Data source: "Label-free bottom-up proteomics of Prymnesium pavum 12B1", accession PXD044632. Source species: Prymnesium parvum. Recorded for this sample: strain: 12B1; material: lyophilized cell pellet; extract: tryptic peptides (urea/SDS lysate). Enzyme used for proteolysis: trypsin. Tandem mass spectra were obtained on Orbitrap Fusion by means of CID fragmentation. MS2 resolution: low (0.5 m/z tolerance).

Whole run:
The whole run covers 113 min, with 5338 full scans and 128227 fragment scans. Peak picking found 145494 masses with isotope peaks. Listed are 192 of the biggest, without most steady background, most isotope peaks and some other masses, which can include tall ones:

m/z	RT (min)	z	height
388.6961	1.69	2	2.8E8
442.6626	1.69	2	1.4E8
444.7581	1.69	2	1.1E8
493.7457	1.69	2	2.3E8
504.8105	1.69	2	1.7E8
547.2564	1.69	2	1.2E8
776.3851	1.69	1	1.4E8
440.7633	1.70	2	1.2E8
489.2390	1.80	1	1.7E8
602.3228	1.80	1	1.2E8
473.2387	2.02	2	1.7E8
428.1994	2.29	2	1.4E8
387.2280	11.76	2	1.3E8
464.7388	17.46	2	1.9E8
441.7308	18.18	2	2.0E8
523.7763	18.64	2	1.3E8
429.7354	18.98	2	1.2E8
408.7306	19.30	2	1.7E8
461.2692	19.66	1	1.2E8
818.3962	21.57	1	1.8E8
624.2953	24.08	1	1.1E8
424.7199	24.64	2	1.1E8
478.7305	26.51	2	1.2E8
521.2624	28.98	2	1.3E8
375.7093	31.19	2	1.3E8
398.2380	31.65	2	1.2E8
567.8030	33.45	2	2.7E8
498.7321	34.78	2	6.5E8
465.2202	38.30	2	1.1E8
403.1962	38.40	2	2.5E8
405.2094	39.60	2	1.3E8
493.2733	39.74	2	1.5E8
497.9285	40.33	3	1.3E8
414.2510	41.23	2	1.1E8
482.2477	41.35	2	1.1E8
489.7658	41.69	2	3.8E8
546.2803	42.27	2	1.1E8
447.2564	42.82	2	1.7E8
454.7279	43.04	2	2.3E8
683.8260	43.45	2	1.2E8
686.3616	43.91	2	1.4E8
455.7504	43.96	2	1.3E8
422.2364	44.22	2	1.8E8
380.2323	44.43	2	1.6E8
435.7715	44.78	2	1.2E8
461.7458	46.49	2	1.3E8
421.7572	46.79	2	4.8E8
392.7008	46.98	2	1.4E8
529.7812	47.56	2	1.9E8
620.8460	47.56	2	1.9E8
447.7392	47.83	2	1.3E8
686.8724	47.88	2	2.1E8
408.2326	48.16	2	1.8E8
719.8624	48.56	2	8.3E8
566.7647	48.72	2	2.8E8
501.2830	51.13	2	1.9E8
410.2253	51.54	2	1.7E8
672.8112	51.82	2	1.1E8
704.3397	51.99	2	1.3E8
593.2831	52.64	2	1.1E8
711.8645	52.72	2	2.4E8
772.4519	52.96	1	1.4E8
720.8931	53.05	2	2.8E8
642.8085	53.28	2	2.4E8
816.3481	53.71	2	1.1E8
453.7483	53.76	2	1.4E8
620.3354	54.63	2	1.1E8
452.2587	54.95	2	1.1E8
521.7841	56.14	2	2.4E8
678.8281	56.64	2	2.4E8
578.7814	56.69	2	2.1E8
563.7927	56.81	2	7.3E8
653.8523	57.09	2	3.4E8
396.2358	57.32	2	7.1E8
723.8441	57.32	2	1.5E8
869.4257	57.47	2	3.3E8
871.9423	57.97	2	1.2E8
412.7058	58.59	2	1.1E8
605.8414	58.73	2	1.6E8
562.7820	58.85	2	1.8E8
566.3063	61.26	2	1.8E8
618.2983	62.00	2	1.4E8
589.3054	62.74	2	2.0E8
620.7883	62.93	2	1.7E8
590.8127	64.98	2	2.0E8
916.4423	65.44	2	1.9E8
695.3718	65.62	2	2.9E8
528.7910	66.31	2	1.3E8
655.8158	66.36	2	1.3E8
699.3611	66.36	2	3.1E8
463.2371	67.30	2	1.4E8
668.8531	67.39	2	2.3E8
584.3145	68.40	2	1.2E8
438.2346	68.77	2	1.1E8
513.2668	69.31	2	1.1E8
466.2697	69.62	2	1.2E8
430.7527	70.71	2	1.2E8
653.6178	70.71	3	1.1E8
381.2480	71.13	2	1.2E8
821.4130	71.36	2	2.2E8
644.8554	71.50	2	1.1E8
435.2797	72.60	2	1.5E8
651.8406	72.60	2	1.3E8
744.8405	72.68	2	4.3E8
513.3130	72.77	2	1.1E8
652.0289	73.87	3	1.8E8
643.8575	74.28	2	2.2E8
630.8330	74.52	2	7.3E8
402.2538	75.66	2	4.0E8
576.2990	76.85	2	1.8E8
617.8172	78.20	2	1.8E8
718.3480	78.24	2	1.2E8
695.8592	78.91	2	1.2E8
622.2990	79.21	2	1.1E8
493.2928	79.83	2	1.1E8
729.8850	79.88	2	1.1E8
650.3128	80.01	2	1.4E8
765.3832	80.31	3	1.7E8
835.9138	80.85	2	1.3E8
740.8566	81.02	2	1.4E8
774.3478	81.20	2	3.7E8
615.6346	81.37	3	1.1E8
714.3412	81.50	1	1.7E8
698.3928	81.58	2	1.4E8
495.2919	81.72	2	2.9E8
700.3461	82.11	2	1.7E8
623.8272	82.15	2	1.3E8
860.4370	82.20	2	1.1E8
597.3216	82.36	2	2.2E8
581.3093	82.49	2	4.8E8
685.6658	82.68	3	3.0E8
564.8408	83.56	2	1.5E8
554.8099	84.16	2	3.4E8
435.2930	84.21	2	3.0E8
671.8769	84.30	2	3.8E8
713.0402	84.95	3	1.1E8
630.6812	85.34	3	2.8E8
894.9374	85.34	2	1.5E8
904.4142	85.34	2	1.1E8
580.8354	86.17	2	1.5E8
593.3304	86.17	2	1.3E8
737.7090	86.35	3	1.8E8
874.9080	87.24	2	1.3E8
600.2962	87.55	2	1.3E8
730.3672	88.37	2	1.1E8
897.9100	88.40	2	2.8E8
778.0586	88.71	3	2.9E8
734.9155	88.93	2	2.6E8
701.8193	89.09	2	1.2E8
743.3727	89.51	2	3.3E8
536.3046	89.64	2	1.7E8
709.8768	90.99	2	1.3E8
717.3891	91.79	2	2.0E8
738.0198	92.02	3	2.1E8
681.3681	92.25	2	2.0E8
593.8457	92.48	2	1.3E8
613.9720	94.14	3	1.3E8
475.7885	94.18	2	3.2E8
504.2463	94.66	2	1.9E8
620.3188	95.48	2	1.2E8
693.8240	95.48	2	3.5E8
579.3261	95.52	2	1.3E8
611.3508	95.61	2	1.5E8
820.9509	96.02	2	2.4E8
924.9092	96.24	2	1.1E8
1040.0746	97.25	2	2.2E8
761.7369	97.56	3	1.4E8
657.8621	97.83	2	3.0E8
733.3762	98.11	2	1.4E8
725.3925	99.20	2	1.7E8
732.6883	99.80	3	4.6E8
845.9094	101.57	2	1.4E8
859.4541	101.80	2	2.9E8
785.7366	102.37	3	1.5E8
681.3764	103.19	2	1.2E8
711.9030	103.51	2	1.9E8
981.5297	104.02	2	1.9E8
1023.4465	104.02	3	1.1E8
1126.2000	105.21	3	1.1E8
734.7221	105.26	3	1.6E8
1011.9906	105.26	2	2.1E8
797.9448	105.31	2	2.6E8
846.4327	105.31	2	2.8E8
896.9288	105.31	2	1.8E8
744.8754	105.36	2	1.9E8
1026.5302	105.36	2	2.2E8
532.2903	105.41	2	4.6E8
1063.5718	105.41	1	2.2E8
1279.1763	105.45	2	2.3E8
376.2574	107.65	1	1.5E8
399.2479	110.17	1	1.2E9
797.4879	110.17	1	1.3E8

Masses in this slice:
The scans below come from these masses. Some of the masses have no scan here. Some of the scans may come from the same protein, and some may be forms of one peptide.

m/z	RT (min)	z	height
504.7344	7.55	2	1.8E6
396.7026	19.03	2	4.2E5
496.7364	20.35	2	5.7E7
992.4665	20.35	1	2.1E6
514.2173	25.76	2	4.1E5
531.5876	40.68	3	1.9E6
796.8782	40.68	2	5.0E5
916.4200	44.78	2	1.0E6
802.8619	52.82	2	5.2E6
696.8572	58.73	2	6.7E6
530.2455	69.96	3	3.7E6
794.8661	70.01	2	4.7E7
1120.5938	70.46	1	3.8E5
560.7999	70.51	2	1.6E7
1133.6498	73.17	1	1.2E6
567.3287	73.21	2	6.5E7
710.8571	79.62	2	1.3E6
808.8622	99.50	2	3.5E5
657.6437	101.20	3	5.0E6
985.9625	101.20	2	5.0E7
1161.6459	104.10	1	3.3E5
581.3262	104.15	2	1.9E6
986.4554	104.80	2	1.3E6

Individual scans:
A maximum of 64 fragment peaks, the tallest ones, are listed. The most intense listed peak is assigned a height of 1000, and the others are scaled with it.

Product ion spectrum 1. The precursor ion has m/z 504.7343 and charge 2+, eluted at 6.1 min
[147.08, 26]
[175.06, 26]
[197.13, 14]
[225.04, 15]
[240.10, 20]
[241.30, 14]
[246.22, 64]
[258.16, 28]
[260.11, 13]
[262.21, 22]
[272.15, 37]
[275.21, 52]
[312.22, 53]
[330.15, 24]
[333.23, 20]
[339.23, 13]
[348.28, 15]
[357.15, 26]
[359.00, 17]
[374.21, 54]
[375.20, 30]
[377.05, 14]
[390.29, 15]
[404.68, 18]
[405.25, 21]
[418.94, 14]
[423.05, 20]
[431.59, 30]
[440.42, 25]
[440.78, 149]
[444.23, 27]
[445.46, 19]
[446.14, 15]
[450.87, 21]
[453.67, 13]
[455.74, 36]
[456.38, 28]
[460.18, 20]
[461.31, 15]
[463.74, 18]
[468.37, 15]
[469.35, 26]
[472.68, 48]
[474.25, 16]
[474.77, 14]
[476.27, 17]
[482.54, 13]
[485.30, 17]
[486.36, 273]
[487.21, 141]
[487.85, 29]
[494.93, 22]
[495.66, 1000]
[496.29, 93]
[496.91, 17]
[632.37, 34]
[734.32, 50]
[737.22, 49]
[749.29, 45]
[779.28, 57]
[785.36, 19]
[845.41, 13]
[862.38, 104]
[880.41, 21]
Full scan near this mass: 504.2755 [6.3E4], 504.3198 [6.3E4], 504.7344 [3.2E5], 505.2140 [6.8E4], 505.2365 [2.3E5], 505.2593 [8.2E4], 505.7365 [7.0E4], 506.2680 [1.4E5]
Peak assignments: {"y1 +K": 147.08, "y2 +Q": 275.21, "y3 +V": 374.21, "y5 +EE": 632.37, "y6 +M(ox)": 779.28, "y7 +T": 880.41, "y7++": 440.78, "b7": 734.32, "b8 +Q": 862.38, "y2-NH3": 258.16, "y3-NH3": 357.15, "y4-NH3": 486.36, "precursor-H2O++": 495.66}
ID: GATM(ox)EEVQK
ID confidence: 0.99
Source protein: Phosphoribulokinase, chloroplastic (PRK, Q24LS8)

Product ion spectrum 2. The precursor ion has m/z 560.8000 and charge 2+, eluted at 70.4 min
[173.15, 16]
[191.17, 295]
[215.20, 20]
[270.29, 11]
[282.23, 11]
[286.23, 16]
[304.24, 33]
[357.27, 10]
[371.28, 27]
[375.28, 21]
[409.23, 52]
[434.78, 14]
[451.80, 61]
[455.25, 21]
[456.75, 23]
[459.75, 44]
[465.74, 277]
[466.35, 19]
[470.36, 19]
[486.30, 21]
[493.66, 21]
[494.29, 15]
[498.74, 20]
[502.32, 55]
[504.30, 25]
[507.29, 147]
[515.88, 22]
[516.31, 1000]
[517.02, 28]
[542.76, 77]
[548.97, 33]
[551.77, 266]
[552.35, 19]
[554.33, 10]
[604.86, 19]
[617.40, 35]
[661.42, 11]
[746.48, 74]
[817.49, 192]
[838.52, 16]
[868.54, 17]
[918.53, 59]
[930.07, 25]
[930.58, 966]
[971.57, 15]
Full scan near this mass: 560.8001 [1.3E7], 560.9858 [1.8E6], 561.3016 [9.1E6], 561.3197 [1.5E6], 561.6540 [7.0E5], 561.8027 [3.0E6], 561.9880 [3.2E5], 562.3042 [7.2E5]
Peak assignments: {"y2 +TA": 191.17, "y3 +I": 304.24, "y4 +A": 375.28, "b2 +IR": 270.29, "b4 +EA": 470.36, "b5 +F": 617.40, "b6 +E": 746.48, "b7 +A": 817.49, "b7++": 409.23, "b8 +I": 930.58, "b8++": 465.74, "b9++ +T": 516.31, "y5-H2O": 486.30, "b9-H2O++": 507.29, "a3": 371.28, "precursor-H2O++": 551.77}
ID: IREAFEAITA
ID confidence: 0.99
Source protein: Phosphoribulokinase, chloroplastic (PRK, Q24LS8)

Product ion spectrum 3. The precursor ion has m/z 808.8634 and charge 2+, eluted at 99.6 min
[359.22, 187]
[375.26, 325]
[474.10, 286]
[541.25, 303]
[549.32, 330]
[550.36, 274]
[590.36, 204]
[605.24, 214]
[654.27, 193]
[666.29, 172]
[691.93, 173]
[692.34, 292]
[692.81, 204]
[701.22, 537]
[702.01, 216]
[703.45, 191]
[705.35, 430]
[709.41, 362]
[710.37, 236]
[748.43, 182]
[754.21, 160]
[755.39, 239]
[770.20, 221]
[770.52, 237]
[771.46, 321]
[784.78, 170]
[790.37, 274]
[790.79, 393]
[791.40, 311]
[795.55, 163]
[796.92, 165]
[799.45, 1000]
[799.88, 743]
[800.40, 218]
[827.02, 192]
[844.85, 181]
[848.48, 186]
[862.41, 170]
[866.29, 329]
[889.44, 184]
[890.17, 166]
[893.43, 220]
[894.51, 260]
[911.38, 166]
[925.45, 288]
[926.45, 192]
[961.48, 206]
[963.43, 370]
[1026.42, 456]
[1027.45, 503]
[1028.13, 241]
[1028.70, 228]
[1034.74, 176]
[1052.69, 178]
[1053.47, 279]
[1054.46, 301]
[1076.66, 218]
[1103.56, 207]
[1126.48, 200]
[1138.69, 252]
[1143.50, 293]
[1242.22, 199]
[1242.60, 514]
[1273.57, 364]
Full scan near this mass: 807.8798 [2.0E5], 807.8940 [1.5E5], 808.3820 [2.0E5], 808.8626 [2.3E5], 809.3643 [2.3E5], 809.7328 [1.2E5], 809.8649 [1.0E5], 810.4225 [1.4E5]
Peak assignments: {"y3 +NNK": 375.26, "y5 +MV": 605.24, "y7 +EQ": 862.41, "y8 +T": 963.43, "y9 +L": 1076.66, "b4": 541.25, "b5 +L": 654.27, "b6 +T": 755.39, "b9 +EQM": 1143.50, "b10 +V": 1242.60, "b9-NH3": 1126.48, "precursor-H2O++": 799.45}
ID: (fo)-YYGELTEQMVNNK
ID confidence: 0.85
Source protein: Phosphoribulokinase, chloroplastic (PRK, Q24LS8)

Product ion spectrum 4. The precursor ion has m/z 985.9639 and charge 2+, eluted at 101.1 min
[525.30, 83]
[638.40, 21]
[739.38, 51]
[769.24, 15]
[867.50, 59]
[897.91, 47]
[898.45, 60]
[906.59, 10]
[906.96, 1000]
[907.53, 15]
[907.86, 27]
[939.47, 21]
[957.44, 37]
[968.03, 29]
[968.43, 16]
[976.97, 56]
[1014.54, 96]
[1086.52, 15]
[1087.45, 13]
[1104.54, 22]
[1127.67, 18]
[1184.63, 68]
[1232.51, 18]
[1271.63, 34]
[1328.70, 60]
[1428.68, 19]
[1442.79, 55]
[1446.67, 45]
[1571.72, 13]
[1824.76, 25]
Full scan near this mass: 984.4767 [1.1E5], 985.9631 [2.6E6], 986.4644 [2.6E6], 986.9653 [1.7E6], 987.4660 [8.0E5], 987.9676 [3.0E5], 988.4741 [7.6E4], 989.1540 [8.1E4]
Peak assignments: {"y4": 525.30, "y5 +I": 638.40, "y6 +T": 739.38, "y7 +Q": 867.50, "y8 +F": 1014.54, "y10 +GL": 1184.63, "y11 +S": 1271.63, "y12 +G": 1328.70, "y13 +N": 1442.79, "y17++": 906.96, "b11": 957.44, "b12 +F": 1104.54, "b13 +Q": 1232.51, "b15 +TI": 1446.67, "b18 +C(cam)AF": 1824.76, "y17-H2O++": 897.91, "b9-H2O": 769.24, "b11-H2O": 939.47, "b12-H2O": 1086.52, "b15-H2O": 1428.68, "precursor-H2O++": 976.97}
ID: ASPGSENGSGLFQTIC(cam)AFK
ID confidence: 0.99
Source protein: Phosphoribulokinase, chloroplastic (PRK, Q24LS8)

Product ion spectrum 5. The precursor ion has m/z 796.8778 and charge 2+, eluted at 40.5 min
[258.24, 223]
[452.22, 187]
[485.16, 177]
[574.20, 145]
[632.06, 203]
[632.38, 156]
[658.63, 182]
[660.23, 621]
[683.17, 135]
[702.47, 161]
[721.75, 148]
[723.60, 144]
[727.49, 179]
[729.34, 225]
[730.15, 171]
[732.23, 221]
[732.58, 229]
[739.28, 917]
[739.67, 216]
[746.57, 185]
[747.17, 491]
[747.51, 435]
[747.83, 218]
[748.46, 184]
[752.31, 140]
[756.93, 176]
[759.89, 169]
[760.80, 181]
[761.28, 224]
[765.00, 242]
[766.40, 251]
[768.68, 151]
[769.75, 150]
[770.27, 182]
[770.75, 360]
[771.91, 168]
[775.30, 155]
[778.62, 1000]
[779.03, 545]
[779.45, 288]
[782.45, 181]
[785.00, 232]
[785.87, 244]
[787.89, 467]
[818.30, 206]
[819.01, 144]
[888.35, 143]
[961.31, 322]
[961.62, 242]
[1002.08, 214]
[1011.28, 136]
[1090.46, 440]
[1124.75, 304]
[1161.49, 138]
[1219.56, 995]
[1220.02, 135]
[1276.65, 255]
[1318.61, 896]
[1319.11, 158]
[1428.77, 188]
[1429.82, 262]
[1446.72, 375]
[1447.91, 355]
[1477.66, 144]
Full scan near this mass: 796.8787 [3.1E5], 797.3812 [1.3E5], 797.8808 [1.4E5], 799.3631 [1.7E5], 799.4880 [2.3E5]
Against scan 1, the neutral mass is about 584.29 Da heavier. The peaks in common include scan 1's y5. Moved by the same mass: scan 1's b7 to 1318.61 (b12 here), b8 to 1446.72 (b13 here).
Peak assignments: {"y5": 632.38, "y12++": 683.17, "y13 +I": 1477.66, "y13++": 739.28, "b9": 961.31, "b10 +E": 1090.46, "b11 +E": 1219.56, "b12 +V": 1318.61, "b13 +Q": 1446.72, "y2-NH3": 258.24, "y6-H2O": 761.28, "y11-NH3": 1276.65, "b13-H2O": 1428.77, "precursor-H2O++": 787.89, "b13 iso1": 1447.91}
ID: DIAERGATM(ox)EEVQK
ID confidence: 0.99
Source protein: Phosphoribulokinase, chloroplastic (PRK, Q24LS8)

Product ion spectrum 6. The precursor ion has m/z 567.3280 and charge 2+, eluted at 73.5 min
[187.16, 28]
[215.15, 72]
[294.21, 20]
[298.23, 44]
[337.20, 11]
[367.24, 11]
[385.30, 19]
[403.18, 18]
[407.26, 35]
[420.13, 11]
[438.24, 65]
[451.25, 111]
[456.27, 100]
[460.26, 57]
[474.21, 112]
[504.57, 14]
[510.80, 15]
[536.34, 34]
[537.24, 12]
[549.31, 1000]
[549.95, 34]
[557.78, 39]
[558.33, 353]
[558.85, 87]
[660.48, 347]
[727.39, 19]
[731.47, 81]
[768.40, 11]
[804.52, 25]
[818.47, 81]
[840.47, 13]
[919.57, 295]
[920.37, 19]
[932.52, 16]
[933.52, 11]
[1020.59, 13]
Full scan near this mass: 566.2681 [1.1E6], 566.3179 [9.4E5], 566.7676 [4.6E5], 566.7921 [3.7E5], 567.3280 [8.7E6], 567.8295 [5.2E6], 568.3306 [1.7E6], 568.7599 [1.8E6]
Peak assignments: {"y2 +FK": 294.21, "y3 +L": 407.26, "y6 +PGV": 660.48, "y7 +A": 731.47, "y8 +S": 818.47, "y9 +T": 919.57, "y9++": 460.26, "b2 +LT": 215.15, "b4 +TS": 403.18, "b5 +A": 474.21, "b8 +PGV": 727.39, "b9 +L": 840.47, "y9-H2O++": 451.25, "b3-H2O": 298.23, "b5-H2O": 456.27, "a2": 187.16, "precursor-H2O++": 558.33}
ID: LTTSAPGVLFK
ID confidence: 0.99
Source protein: Phosphoribulokinase, chloroplastic (PRK, Q24LS8)

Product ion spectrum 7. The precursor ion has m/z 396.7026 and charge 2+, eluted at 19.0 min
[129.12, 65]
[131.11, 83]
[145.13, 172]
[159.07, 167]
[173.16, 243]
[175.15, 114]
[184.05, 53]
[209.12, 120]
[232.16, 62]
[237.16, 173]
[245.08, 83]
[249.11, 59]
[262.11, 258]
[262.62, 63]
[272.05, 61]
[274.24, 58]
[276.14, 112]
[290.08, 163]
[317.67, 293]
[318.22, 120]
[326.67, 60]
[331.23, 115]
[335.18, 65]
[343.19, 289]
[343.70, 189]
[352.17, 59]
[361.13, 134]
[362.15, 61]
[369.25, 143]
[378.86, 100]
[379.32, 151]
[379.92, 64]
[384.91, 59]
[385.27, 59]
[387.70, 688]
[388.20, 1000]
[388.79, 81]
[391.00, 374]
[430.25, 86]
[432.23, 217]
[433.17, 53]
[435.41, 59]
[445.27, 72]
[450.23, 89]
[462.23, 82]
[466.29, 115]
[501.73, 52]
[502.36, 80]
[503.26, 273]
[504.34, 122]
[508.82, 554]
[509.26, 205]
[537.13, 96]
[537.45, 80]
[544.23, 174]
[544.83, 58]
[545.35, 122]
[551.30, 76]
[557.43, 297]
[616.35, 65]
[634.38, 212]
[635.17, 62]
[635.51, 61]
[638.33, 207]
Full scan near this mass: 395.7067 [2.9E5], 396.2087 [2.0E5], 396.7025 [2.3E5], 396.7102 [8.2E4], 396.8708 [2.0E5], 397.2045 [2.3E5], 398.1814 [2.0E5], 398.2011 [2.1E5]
Peak assignments: {"y1 +R": 175.15, "y2 +G": 232.16, "y3 +V": 331.23, "y4 +T": 432.23, "y5 +A": 503.26, "y6 +M": 634.38, "y6++": 317.67, "b2 +SA": 159.07, "b3 +M": 290.08, "b4 +A": 361.13, "b5 +T": 462.23, "y6-H2O": 616.35, "b3-H2O": 272.05, "b4-H2O": 343.19, "a2": 131.11, "a3": 262.11, "precursor-H2O++": 387.70, "y4 iso1": 433.17, "y5 iso1": 504.34}
ID: SAMATVGR
ID confidence: 0.90
Source protein: OPA3-like protein (AB1Y20_007864, A0AB34IS40)

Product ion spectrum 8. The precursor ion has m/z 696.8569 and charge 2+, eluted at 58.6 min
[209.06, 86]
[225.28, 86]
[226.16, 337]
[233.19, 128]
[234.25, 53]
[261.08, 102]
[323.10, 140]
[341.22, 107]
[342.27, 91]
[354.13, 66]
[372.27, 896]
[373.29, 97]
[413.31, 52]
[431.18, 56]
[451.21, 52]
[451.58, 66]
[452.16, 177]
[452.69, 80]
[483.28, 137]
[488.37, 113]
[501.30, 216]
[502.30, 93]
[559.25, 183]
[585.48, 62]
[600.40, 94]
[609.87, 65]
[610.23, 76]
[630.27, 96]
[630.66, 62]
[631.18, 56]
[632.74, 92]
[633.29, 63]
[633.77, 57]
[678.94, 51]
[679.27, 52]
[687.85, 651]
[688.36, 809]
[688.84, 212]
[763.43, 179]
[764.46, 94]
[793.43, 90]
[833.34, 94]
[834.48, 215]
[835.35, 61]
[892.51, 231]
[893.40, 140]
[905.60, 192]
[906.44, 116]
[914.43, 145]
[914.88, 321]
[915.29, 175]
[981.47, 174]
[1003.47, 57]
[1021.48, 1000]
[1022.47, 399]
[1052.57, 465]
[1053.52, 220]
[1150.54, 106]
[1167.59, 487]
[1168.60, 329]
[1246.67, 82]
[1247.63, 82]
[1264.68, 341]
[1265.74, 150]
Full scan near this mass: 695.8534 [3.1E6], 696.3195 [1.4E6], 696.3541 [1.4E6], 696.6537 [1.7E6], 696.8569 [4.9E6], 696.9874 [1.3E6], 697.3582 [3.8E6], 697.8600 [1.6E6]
Peak assignments: {"y3 +PQK": 372.27, "y4 +E": 501.30, "y5 +V": 600.40, "y6 +Y": 763.43, "y7 +A": 834.48, "y8 +A": 905.60, "y9 +F": 1052.57, "y10 +D": 1167.59, "y11 +P": 1264.68, "b2 +KP": 226.16, "b3 +D": 341.22, "b4 +F": 488.37, "b5 +A": 559.25, "b6 +A": 630.27, "b7 +Y": 793.43, "b8 +V": 892.51, "b9 +E": 1021.48, "b11 +PQ": 1246.67, "y4-H2O": 483.28, "y10-NH3": 1150.54, "b2-NH3": 209.06, "b3-H2O": 323.10, "b9-H2O": 1003.47, "precursor-H2O++": 687.85, "y3 iso1": 373.29, "y4 iso1": 502.30, "y6 iso1": 764.46, "y7 iso1": 835.35, "b8 iso1": 893.40, "y8 iso1": 906.44, "b9 iso1": 1022.47, "y9 iso1": 1053.52, "y10 iso1": 1168.60, "y11 iso1": 1265.74}
ID: KPDFAAYVEPQK
ID confidence: 0.99
Source protein: Phosphoribulokinase, chloroplastic (PRK, Q24LS8)

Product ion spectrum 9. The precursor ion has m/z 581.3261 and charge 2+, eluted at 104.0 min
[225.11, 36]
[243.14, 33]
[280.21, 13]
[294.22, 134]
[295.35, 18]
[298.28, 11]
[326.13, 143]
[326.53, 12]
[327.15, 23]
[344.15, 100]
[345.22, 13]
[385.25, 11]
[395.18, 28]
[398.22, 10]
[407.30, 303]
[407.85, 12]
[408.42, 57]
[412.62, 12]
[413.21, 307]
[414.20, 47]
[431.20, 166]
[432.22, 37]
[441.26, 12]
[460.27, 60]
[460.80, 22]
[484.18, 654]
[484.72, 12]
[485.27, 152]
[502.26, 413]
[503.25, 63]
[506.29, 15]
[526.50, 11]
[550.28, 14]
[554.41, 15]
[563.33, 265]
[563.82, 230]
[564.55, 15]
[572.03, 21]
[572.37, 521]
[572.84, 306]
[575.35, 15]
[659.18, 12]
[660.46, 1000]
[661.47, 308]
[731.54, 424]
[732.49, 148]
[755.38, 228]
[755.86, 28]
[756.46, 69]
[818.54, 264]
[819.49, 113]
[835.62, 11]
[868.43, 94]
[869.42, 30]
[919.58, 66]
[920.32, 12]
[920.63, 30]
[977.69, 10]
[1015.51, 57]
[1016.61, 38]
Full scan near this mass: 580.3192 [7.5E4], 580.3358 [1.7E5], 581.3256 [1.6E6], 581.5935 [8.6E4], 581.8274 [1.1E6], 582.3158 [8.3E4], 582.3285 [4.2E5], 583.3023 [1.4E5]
Against scan 6, the neutral mass is about 28.00 Da heavier. Recurring here: scan 6's y2, y3, y6, y7, y8, y9 and y9++. Moved by the same mass: that scan's b2 to 243.14, b4 to 431.20, b5 to 502.26, b8 to 755.38, b9 to 868.43.
Peak assignments: {"y2 +FK": 294.22, "y3 +L": 407.30, "y5 +GV": 563.33, "y6 +P": 660.46, "y7 +A": 731.54, "y8 +S": 818.54, "y9 +T": 919.58, "y9++": 460.27, "b2 +(fo)-LT": 243.14, "b3 +T": 344.15, "b4 +S": 431.20, "b5 +A": 502.26, "b8 +PGV": 755.38, "b9 +L": 868.43, "b10 +F": 1015.51, "b2-H2O": 225.11, "b3-H2O": 326.13, "b4-H2O": 413.21, "b5-H2O": 484.18, "precursor-H2O++": 572.37, "b4 iso1": 432.22, "b5 iso1": 503.25, "y6 iso1": 661.47, "y7 iso1": 732.49, "y8 iso1": 819.49, "b9 iso1": 869.42, "b10 iso1": 1016.61}
ID: (fo)-LTTSAPGVLFK
ID confidence: 0.90
Source protein: Phosphoribulokinase, chloroplastic (PRK, Q24LS8)

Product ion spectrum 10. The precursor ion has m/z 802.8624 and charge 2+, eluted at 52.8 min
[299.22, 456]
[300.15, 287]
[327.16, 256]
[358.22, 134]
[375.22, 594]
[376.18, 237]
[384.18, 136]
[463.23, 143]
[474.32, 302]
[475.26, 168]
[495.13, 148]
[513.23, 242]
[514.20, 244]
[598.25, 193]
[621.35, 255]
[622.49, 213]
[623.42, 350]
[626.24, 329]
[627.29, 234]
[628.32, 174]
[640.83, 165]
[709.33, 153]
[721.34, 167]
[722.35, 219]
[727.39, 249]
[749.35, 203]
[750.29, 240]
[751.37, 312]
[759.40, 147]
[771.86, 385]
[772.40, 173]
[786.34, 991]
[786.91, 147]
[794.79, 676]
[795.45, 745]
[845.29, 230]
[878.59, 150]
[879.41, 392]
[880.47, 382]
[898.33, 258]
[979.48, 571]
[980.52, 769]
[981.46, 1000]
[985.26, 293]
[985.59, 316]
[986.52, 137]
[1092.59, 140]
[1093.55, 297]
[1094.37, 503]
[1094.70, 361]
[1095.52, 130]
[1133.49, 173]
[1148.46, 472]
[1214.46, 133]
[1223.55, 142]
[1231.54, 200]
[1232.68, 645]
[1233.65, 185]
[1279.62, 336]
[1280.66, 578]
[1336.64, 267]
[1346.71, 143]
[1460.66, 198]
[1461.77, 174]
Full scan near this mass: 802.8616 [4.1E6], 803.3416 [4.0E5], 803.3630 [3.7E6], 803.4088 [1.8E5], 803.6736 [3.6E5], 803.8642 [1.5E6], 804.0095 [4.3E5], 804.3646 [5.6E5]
Peak assignments: {"y3 +NNK": 375.22, "y4 +V": 474.32, "y5 +M(ox)": 621.35, "y6 +Q": 749.35, "y7 +E": 878.59, "y8 +T": 979.48, "y9 +L": 1092.59, "y12++ +YGE": 721.34, "b2 +YY": 327.16, "b3 +G": 384.18, "b4 +E": 513.23, "b5 +L": 626.24, "b6 +T": 727.39, "y3-NH3": 358.22, "b4-H2O": 495.13, "b6-H2O": 709.33, "a2": 299.22, "a5": 598.25, "precursor-NH3++": 794.79}
ID: YYGELTEQM(ox)VNNK
ID confidence: 0.99
Source protein: Phosphoribulokinase, chloroplastic (PRK, Q24LS8)

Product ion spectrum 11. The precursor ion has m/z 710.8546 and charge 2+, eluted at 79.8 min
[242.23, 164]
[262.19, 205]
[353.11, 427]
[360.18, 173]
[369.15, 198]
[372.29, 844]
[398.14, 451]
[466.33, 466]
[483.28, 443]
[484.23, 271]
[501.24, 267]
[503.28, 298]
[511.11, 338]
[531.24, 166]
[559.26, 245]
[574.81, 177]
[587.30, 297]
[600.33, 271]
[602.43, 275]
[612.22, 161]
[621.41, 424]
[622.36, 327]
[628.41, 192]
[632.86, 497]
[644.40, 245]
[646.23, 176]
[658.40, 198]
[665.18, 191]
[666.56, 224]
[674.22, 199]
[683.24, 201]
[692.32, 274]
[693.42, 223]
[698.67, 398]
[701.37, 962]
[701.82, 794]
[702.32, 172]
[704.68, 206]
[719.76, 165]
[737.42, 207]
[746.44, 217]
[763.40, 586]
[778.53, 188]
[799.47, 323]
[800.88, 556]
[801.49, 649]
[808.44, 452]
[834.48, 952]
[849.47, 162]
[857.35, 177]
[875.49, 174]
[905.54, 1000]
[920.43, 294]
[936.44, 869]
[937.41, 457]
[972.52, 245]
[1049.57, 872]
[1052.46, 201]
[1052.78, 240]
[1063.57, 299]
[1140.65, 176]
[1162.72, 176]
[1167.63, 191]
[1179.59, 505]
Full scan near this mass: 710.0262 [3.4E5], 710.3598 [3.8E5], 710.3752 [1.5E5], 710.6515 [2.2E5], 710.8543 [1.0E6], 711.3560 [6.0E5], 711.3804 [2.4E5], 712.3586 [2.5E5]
Compared with scan 8, the neutral mass is about 28.00 Da heavier. The peaks in common include that scan's y3, y4, y5, y6, y7, y8, y9 and y10. Moved by the same mass: that scan's b3 to 369.15, b5 to 587.30, b6 to 658.40, b8 to 920.43, b9 to 1049.57.
Peak assignments: {"y3 +PQK": 372.29, "y4 +E": 501.24, "y5 +V": 600.33, "y6 +Y": 763.40, "y7 +A": 834.48, "y8 +A": 905.54, "y9 +F": 1052.46, "y10 +D": 1167.63, "y11++ +P": 632.86, "b3 +(fo)-KPD": 369.15, "b5 +FA": 587.30, "b6 +A": 658.40, "b8 +YV": 920.43, "b9 +E": 1049.57, "y6-NH3": 746.44, "a5": 559.26, "precursor-H2O++": 701.37}
ID: (fo)-KPDFAAYVEPQK
ID confidence: 0.90
Source protein: Phosphoribulokinase, chloroplastic (PRK, Q24LS8)

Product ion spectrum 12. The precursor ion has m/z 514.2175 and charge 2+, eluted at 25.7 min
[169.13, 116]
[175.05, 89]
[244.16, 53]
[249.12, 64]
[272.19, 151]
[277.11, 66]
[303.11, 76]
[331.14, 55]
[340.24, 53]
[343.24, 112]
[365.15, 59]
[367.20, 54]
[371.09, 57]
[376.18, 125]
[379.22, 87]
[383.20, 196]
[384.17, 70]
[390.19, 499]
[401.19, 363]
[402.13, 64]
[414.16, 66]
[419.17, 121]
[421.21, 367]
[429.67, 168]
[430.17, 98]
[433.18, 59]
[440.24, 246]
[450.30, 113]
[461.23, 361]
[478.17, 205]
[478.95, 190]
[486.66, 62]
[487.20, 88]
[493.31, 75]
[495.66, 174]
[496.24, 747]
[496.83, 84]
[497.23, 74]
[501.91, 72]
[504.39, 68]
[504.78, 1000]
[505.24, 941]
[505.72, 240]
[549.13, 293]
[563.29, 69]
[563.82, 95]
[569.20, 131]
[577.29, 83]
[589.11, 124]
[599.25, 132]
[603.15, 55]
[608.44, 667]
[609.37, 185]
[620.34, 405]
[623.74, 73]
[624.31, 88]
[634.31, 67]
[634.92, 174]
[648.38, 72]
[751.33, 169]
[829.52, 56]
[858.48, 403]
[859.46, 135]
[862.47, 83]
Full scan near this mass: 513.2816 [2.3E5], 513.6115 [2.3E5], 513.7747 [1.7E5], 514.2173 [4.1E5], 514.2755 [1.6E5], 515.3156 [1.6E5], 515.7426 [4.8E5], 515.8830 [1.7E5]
Peak assignments: {"y3 +NC(cam)K": 421.21, "y4 +Q": 549.13, "y5 +A": 620.34, "y6 +M": 751.33, "y6++": 376.18, "b2 +EF": 277.11, "b3-H2O": 390.19, "b4-H2O": 461.23, "b5-H2O": 589.11, "a2": 249.12, "precursor-H2O++": 504.78}
ID: EFMAQNC(cam)K
ID confidence: 0.70
Source protein: Glutathione peroxidase (AB1Y20_019342, A0AB34JUC6), if the peptide is right

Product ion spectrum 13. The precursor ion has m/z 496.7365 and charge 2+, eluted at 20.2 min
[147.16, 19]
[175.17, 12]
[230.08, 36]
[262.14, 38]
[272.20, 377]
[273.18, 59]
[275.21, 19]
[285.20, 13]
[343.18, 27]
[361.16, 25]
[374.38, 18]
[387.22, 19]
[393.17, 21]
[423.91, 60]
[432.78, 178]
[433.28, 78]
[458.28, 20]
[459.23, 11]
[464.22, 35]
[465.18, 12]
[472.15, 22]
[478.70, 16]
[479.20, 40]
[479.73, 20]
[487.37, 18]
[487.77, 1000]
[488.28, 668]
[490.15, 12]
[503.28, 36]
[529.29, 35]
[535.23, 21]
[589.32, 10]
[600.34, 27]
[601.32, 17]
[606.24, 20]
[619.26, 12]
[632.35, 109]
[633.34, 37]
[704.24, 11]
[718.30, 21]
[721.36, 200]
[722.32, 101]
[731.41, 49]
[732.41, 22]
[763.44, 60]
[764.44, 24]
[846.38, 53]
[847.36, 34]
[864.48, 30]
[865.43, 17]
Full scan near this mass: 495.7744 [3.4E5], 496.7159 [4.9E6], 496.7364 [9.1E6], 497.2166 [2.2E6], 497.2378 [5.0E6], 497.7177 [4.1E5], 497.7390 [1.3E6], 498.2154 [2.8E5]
Against scan 1, the neutral mass is about 16.00 Da lighter. Recurring here: scan 1's y1, y2 and y5. Moved by the same mass, divided by the ion's charge: that scan's b7 to 718.30, y6 to 763.44, y7 to 864.48, y7++ to 432.78.
Peak assignments: {"y1 +K": 147.16, "y2 +Q": 275.21, "y4 +EV": 503.28, "y5 +E": 632.35, "y6 +M": 763.44, "y7 +T": 864.48, "y7++": 432.78, "b3 +GAT": 230.08, "b4 +M": 361.16, "b6 +EE": 619.26, "b7 +V": 718.30, "b4-H2O": 343.18, "b5-H2O": 472.15, "precursor-H2O++": 487.77, "y5 iso1": 633.34, "y6 iso1": 764.44, "y7 iso1": 865.43}
ID: GATMEEVQK
ID confidence: 0.99
Source protein: Phosphoribulokinase, chloroplastic (PRK, Q24LS8)

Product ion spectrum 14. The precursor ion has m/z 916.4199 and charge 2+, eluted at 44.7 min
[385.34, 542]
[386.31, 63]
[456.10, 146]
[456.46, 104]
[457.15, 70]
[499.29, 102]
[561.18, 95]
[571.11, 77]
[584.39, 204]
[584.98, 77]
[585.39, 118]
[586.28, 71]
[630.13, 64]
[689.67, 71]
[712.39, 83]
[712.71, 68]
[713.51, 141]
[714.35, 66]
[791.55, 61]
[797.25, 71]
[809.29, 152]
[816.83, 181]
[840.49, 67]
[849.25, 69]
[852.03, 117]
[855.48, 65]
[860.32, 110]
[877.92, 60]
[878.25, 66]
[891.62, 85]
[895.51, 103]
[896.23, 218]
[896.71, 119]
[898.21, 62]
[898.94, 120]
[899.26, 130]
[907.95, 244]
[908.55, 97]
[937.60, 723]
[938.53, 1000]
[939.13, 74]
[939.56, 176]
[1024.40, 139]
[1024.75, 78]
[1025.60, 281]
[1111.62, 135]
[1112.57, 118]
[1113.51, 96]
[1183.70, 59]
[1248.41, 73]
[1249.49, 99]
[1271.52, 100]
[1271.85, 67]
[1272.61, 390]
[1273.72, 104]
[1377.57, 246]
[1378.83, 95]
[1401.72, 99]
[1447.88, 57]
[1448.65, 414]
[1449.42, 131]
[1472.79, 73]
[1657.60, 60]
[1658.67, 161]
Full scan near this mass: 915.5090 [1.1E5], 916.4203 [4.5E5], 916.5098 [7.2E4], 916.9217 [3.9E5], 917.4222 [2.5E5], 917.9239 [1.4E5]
Peak assignments: {"y3 +PIR": 385.34, "y4 +A": 456.10, "y5 +Q": 584.39, "y7 +GA": 712.39, "y8 +Q": 840.49, "y9 +P": 937.60, "y10 +S": 1024.40, "y11 +S": 1111.62, "y12 +C(cam)": 1271.52, "y15++ +C(cam)AE": 816.83, "y16++ +S": 860.32, "b5": 561.18, "b8 +C(cam)SS": 895.51, "b12": 1248.41, "b16": 1657.60, "y3 iso1": 386.31, "y11 iso1": 1112.57}
ID: LSC(cam)AEC(cam)SSPQGAQAPIR
ID confidence: 0.99
Source protein: Glutathione peroxidase (AB1Y20_019342, A0AB34JUC6)

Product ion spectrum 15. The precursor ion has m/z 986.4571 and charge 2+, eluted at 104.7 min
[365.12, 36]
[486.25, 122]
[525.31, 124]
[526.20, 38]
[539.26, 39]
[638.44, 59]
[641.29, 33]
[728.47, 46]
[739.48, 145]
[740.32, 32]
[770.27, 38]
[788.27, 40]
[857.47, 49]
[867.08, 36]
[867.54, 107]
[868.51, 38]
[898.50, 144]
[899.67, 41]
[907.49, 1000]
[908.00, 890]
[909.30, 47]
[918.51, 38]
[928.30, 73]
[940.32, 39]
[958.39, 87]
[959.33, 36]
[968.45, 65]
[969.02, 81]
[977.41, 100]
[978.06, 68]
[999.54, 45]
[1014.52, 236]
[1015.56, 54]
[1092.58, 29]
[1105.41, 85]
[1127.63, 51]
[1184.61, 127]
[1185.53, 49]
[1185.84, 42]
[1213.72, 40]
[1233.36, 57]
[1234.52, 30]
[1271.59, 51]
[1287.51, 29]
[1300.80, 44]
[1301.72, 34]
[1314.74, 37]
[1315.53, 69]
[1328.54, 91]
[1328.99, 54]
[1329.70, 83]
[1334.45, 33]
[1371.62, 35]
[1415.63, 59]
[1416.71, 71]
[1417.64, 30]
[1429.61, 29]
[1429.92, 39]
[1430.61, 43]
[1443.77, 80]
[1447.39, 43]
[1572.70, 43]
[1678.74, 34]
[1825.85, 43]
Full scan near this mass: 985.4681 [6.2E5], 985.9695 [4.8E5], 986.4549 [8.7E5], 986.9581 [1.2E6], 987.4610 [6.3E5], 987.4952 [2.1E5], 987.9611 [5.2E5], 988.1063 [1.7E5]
Compared with scan 4, the neutral mass is about 0.99 Da heavier. Recurring here: that scan's y4, y5, y6, y7, y8, y10, y11 and y12.
Peak assignments: {"y3 +AFK": 365.12, "y4 +C(cam)": 525.31, "y5 +I": 638.44, "y6 +T": 739.48, "y7 +Q": 867.54, "y8 +F": 1014.52, "y9 +L": 1127.63, "y10 +G": 1184.61, "y11 +S": 1271.59, "y12 +G": 1328.54, "y13 +N(deam)": 1443.77, "y14 +E": 1572.70, "y17++ +PGS": 907.49, "b9": 788.27, "b11 +GL": 958.39, "b12 +F": 1105.41, "b13 +Q": 1233.36, "b14 +T": 1334.45, "b17 +IC(cam)A": 1678.74, "b18 +F": 1825.85, "y17-H2O++": 898.50, "b9-H2O": 770.27, "b11-H2O": 940.32, "b15-H2O": 1429.61, "b15-NH3": 1430.61, "precursor-H2O++": 977.41, "y4 iso1": 526.20, "y6 iso1": 740.32, "y7 iso1": 868.51, "b11 iso1": 959.33, "y8 iso1": 1015.56, "y10 iso1": 1185.53, "b13 iso1": 1234.52}
ID: ASPGSEN(deam)GSGLFQTIC(cam)AFK
ID confidence: 0.95
Source protein: Phosphoribulokinase, chloroplastic (PRK, Q24LS8)

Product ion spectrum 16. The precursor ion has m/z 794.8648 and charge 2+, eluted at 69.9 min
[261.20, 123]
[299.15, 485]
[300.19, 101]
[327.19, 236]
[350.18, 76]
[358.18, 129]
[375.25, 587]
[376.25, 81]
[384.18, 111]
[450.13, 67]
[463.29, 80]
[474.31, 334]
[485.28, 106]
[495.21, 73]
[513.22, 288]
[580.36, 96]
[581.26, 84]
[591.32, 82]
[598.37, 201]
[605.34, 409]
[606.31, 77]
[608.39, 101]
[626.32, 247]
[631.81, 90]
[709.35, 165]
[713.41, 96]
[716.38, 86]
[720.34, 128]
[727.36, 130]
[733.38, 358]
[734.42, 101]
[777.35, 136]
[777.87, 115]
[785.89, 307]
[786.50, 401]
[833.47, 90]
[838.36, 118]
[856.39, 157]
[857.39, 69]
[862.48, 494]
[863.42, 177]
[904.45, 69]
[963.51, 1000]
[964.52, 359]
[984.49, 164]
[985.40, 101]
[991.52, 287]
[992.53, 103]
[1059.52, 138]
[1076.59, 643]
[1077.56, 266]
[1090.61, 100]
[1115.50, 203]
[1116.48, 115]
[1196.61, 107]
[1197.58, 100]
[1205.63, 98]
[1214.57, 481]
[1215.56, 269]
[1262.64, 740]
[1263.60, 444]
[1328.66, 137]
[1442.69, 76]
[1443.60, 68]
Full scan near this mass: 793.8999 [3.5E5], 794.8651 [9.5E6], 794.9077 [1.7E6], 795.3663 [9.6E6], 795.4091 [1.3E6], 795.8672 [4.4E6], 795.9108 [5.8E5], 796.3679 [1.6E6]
Relative to scan 10, the neutral mass is about 16.00 Da lighter. Recurring here: scan 10's b2, b3, b4, b5, b6, y3 and y4. Shifted by that mass: scan 10's y5 to 605.34, y6 to 733.38, y7 to 862.48, y8 to 963.51, y9 to 1076.59.
Peak assignments: {"y2 +NK": 261.20, "y3 +N": 375.25, "y4 +V": 474.31, "y5 +M": 605.34, "y6 +Q": 733.38, "y7 +E": 862.48, "y8 +T": 963.51, "y9 +L": 1076.59, "y10 +E": 1205.63, "y11 +G": 1262.64, "y11++": 631.81, "y12++ +Y": 713.41, "b2 +YY": 327.19, "b3 +G": 384.18, "b4 +E": 513.22, "b5 +L": 626.32, "b6 +T": 727.36, "b7 +E": 856.39, "b8 +Q": 984.49, "b9 +M": 1115.50, "b10 +V": 1214.57, "b11 +N": 1328.66, "b12 +N": 1442.69, "y3-NH3": 358.18, "y6-NH3": 716.38, "y9-NH3": 1059.52, "b4-H2O": 495.21, "b5-H2O": 608.39, "b6-H2O": 709.35, "b7-H2O": 838.36, "b10-H2O": 1196.61, "a2": 299.15, "a4": 485.28, "a5": 598.37, "precursor-H2O++": 785.89, "y3 iso1": 376.25, "y5 iso1": 606.31, "y6 iso1": 734.42, "b7 iso1": 857.39, "y7 iso1": 863.42, "y8 iso1": 964.52, "b8 iso1": 985.40, "y9 iso1": 1077.56, "b9 iso1": 1116.48, "b10 iso1": 1215.56, "y11 iso1": 1263.60, "b12 iso1": 1443.60}
ID: YYGELTEQMVNNK
ID confidence: 0.99
Source protein: Phosphoribulokinase, chloroplastic (PRK, Q24LS8)

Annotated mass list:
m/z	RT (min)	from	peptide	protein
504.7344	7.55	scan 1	GATM(ox)EEVQK	PRK
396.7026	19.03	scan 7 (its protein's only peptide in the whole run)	SAMATVGR	OPA3-like protein (A0AB34IS40) (rests on one peptide)
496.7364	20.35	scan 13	GATMEEVQK	PRK
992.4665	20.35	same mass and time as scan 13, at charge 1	GATMEEVQK	PRK
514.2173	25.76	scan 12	EFMAQNC(cam)K (uncertain)	Glutathione peroxidase (A0AB34JUC6), if the peptide is right
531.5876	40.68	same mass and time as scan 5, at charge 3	DIAERGATM(ox)EEVQK	PRK
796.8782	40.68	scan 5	DIAERGATM(ox)EEVQK	PRK
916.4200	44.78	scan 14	LSC(cam)AEC(cam)SSPQGAQAPIR	Glutathione peroxidase (A0AB34JUC6)
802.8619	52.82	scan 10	YYGELTEQM(ox)VNNK	PRK
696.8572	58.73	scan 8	KPDFAAYVEPQK	PRK
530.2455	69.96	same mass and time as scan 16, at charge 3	YYGELTEQMVNNK	PRK
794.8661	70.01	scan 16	YYGELTEQMVNNK	PRK
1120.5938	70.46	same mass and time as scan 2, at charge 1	IREAFEAITA	PRK
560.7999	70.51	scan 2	IREAFEAITA	PRK
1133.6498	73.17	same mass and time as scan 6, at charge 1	LTTSAPGVLFK	PRK
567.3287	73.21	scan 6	LTTSAPGVLFK	PRK
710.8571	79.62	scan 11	(fo)-KPDFAAYVEPQK	PRK
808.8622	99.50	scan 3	(fo)-YYGELTEQMVNNK	PRK
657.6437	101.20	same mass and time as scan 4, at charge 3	ASPGSENGSGLFQTIC(cam)AFK	PRK
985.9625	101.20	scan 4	ASPGSENGSGLFQTIC(cam)AFK	PRK
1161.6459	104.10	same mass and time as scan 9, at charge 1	(fo)-LTTSAPGVLFK	PRK
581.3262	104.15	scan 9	(fo)-LTTSAPGVLFK	PRK
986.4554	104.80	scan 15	ASPGSEN(deam)GSGLFQTIC(cam)AFK	PRK

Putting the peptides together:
- Scans 1, 2, 3, 4, 5, 6, 8, 9, 10, 11, 13, 15 and 16: 7 peptides of Phosphoribulokinase, chloroplastic (PRK, Q24LS8). These scans cover residues 195-208, 214-225, 282-292 and 332-373 of its 373 residues.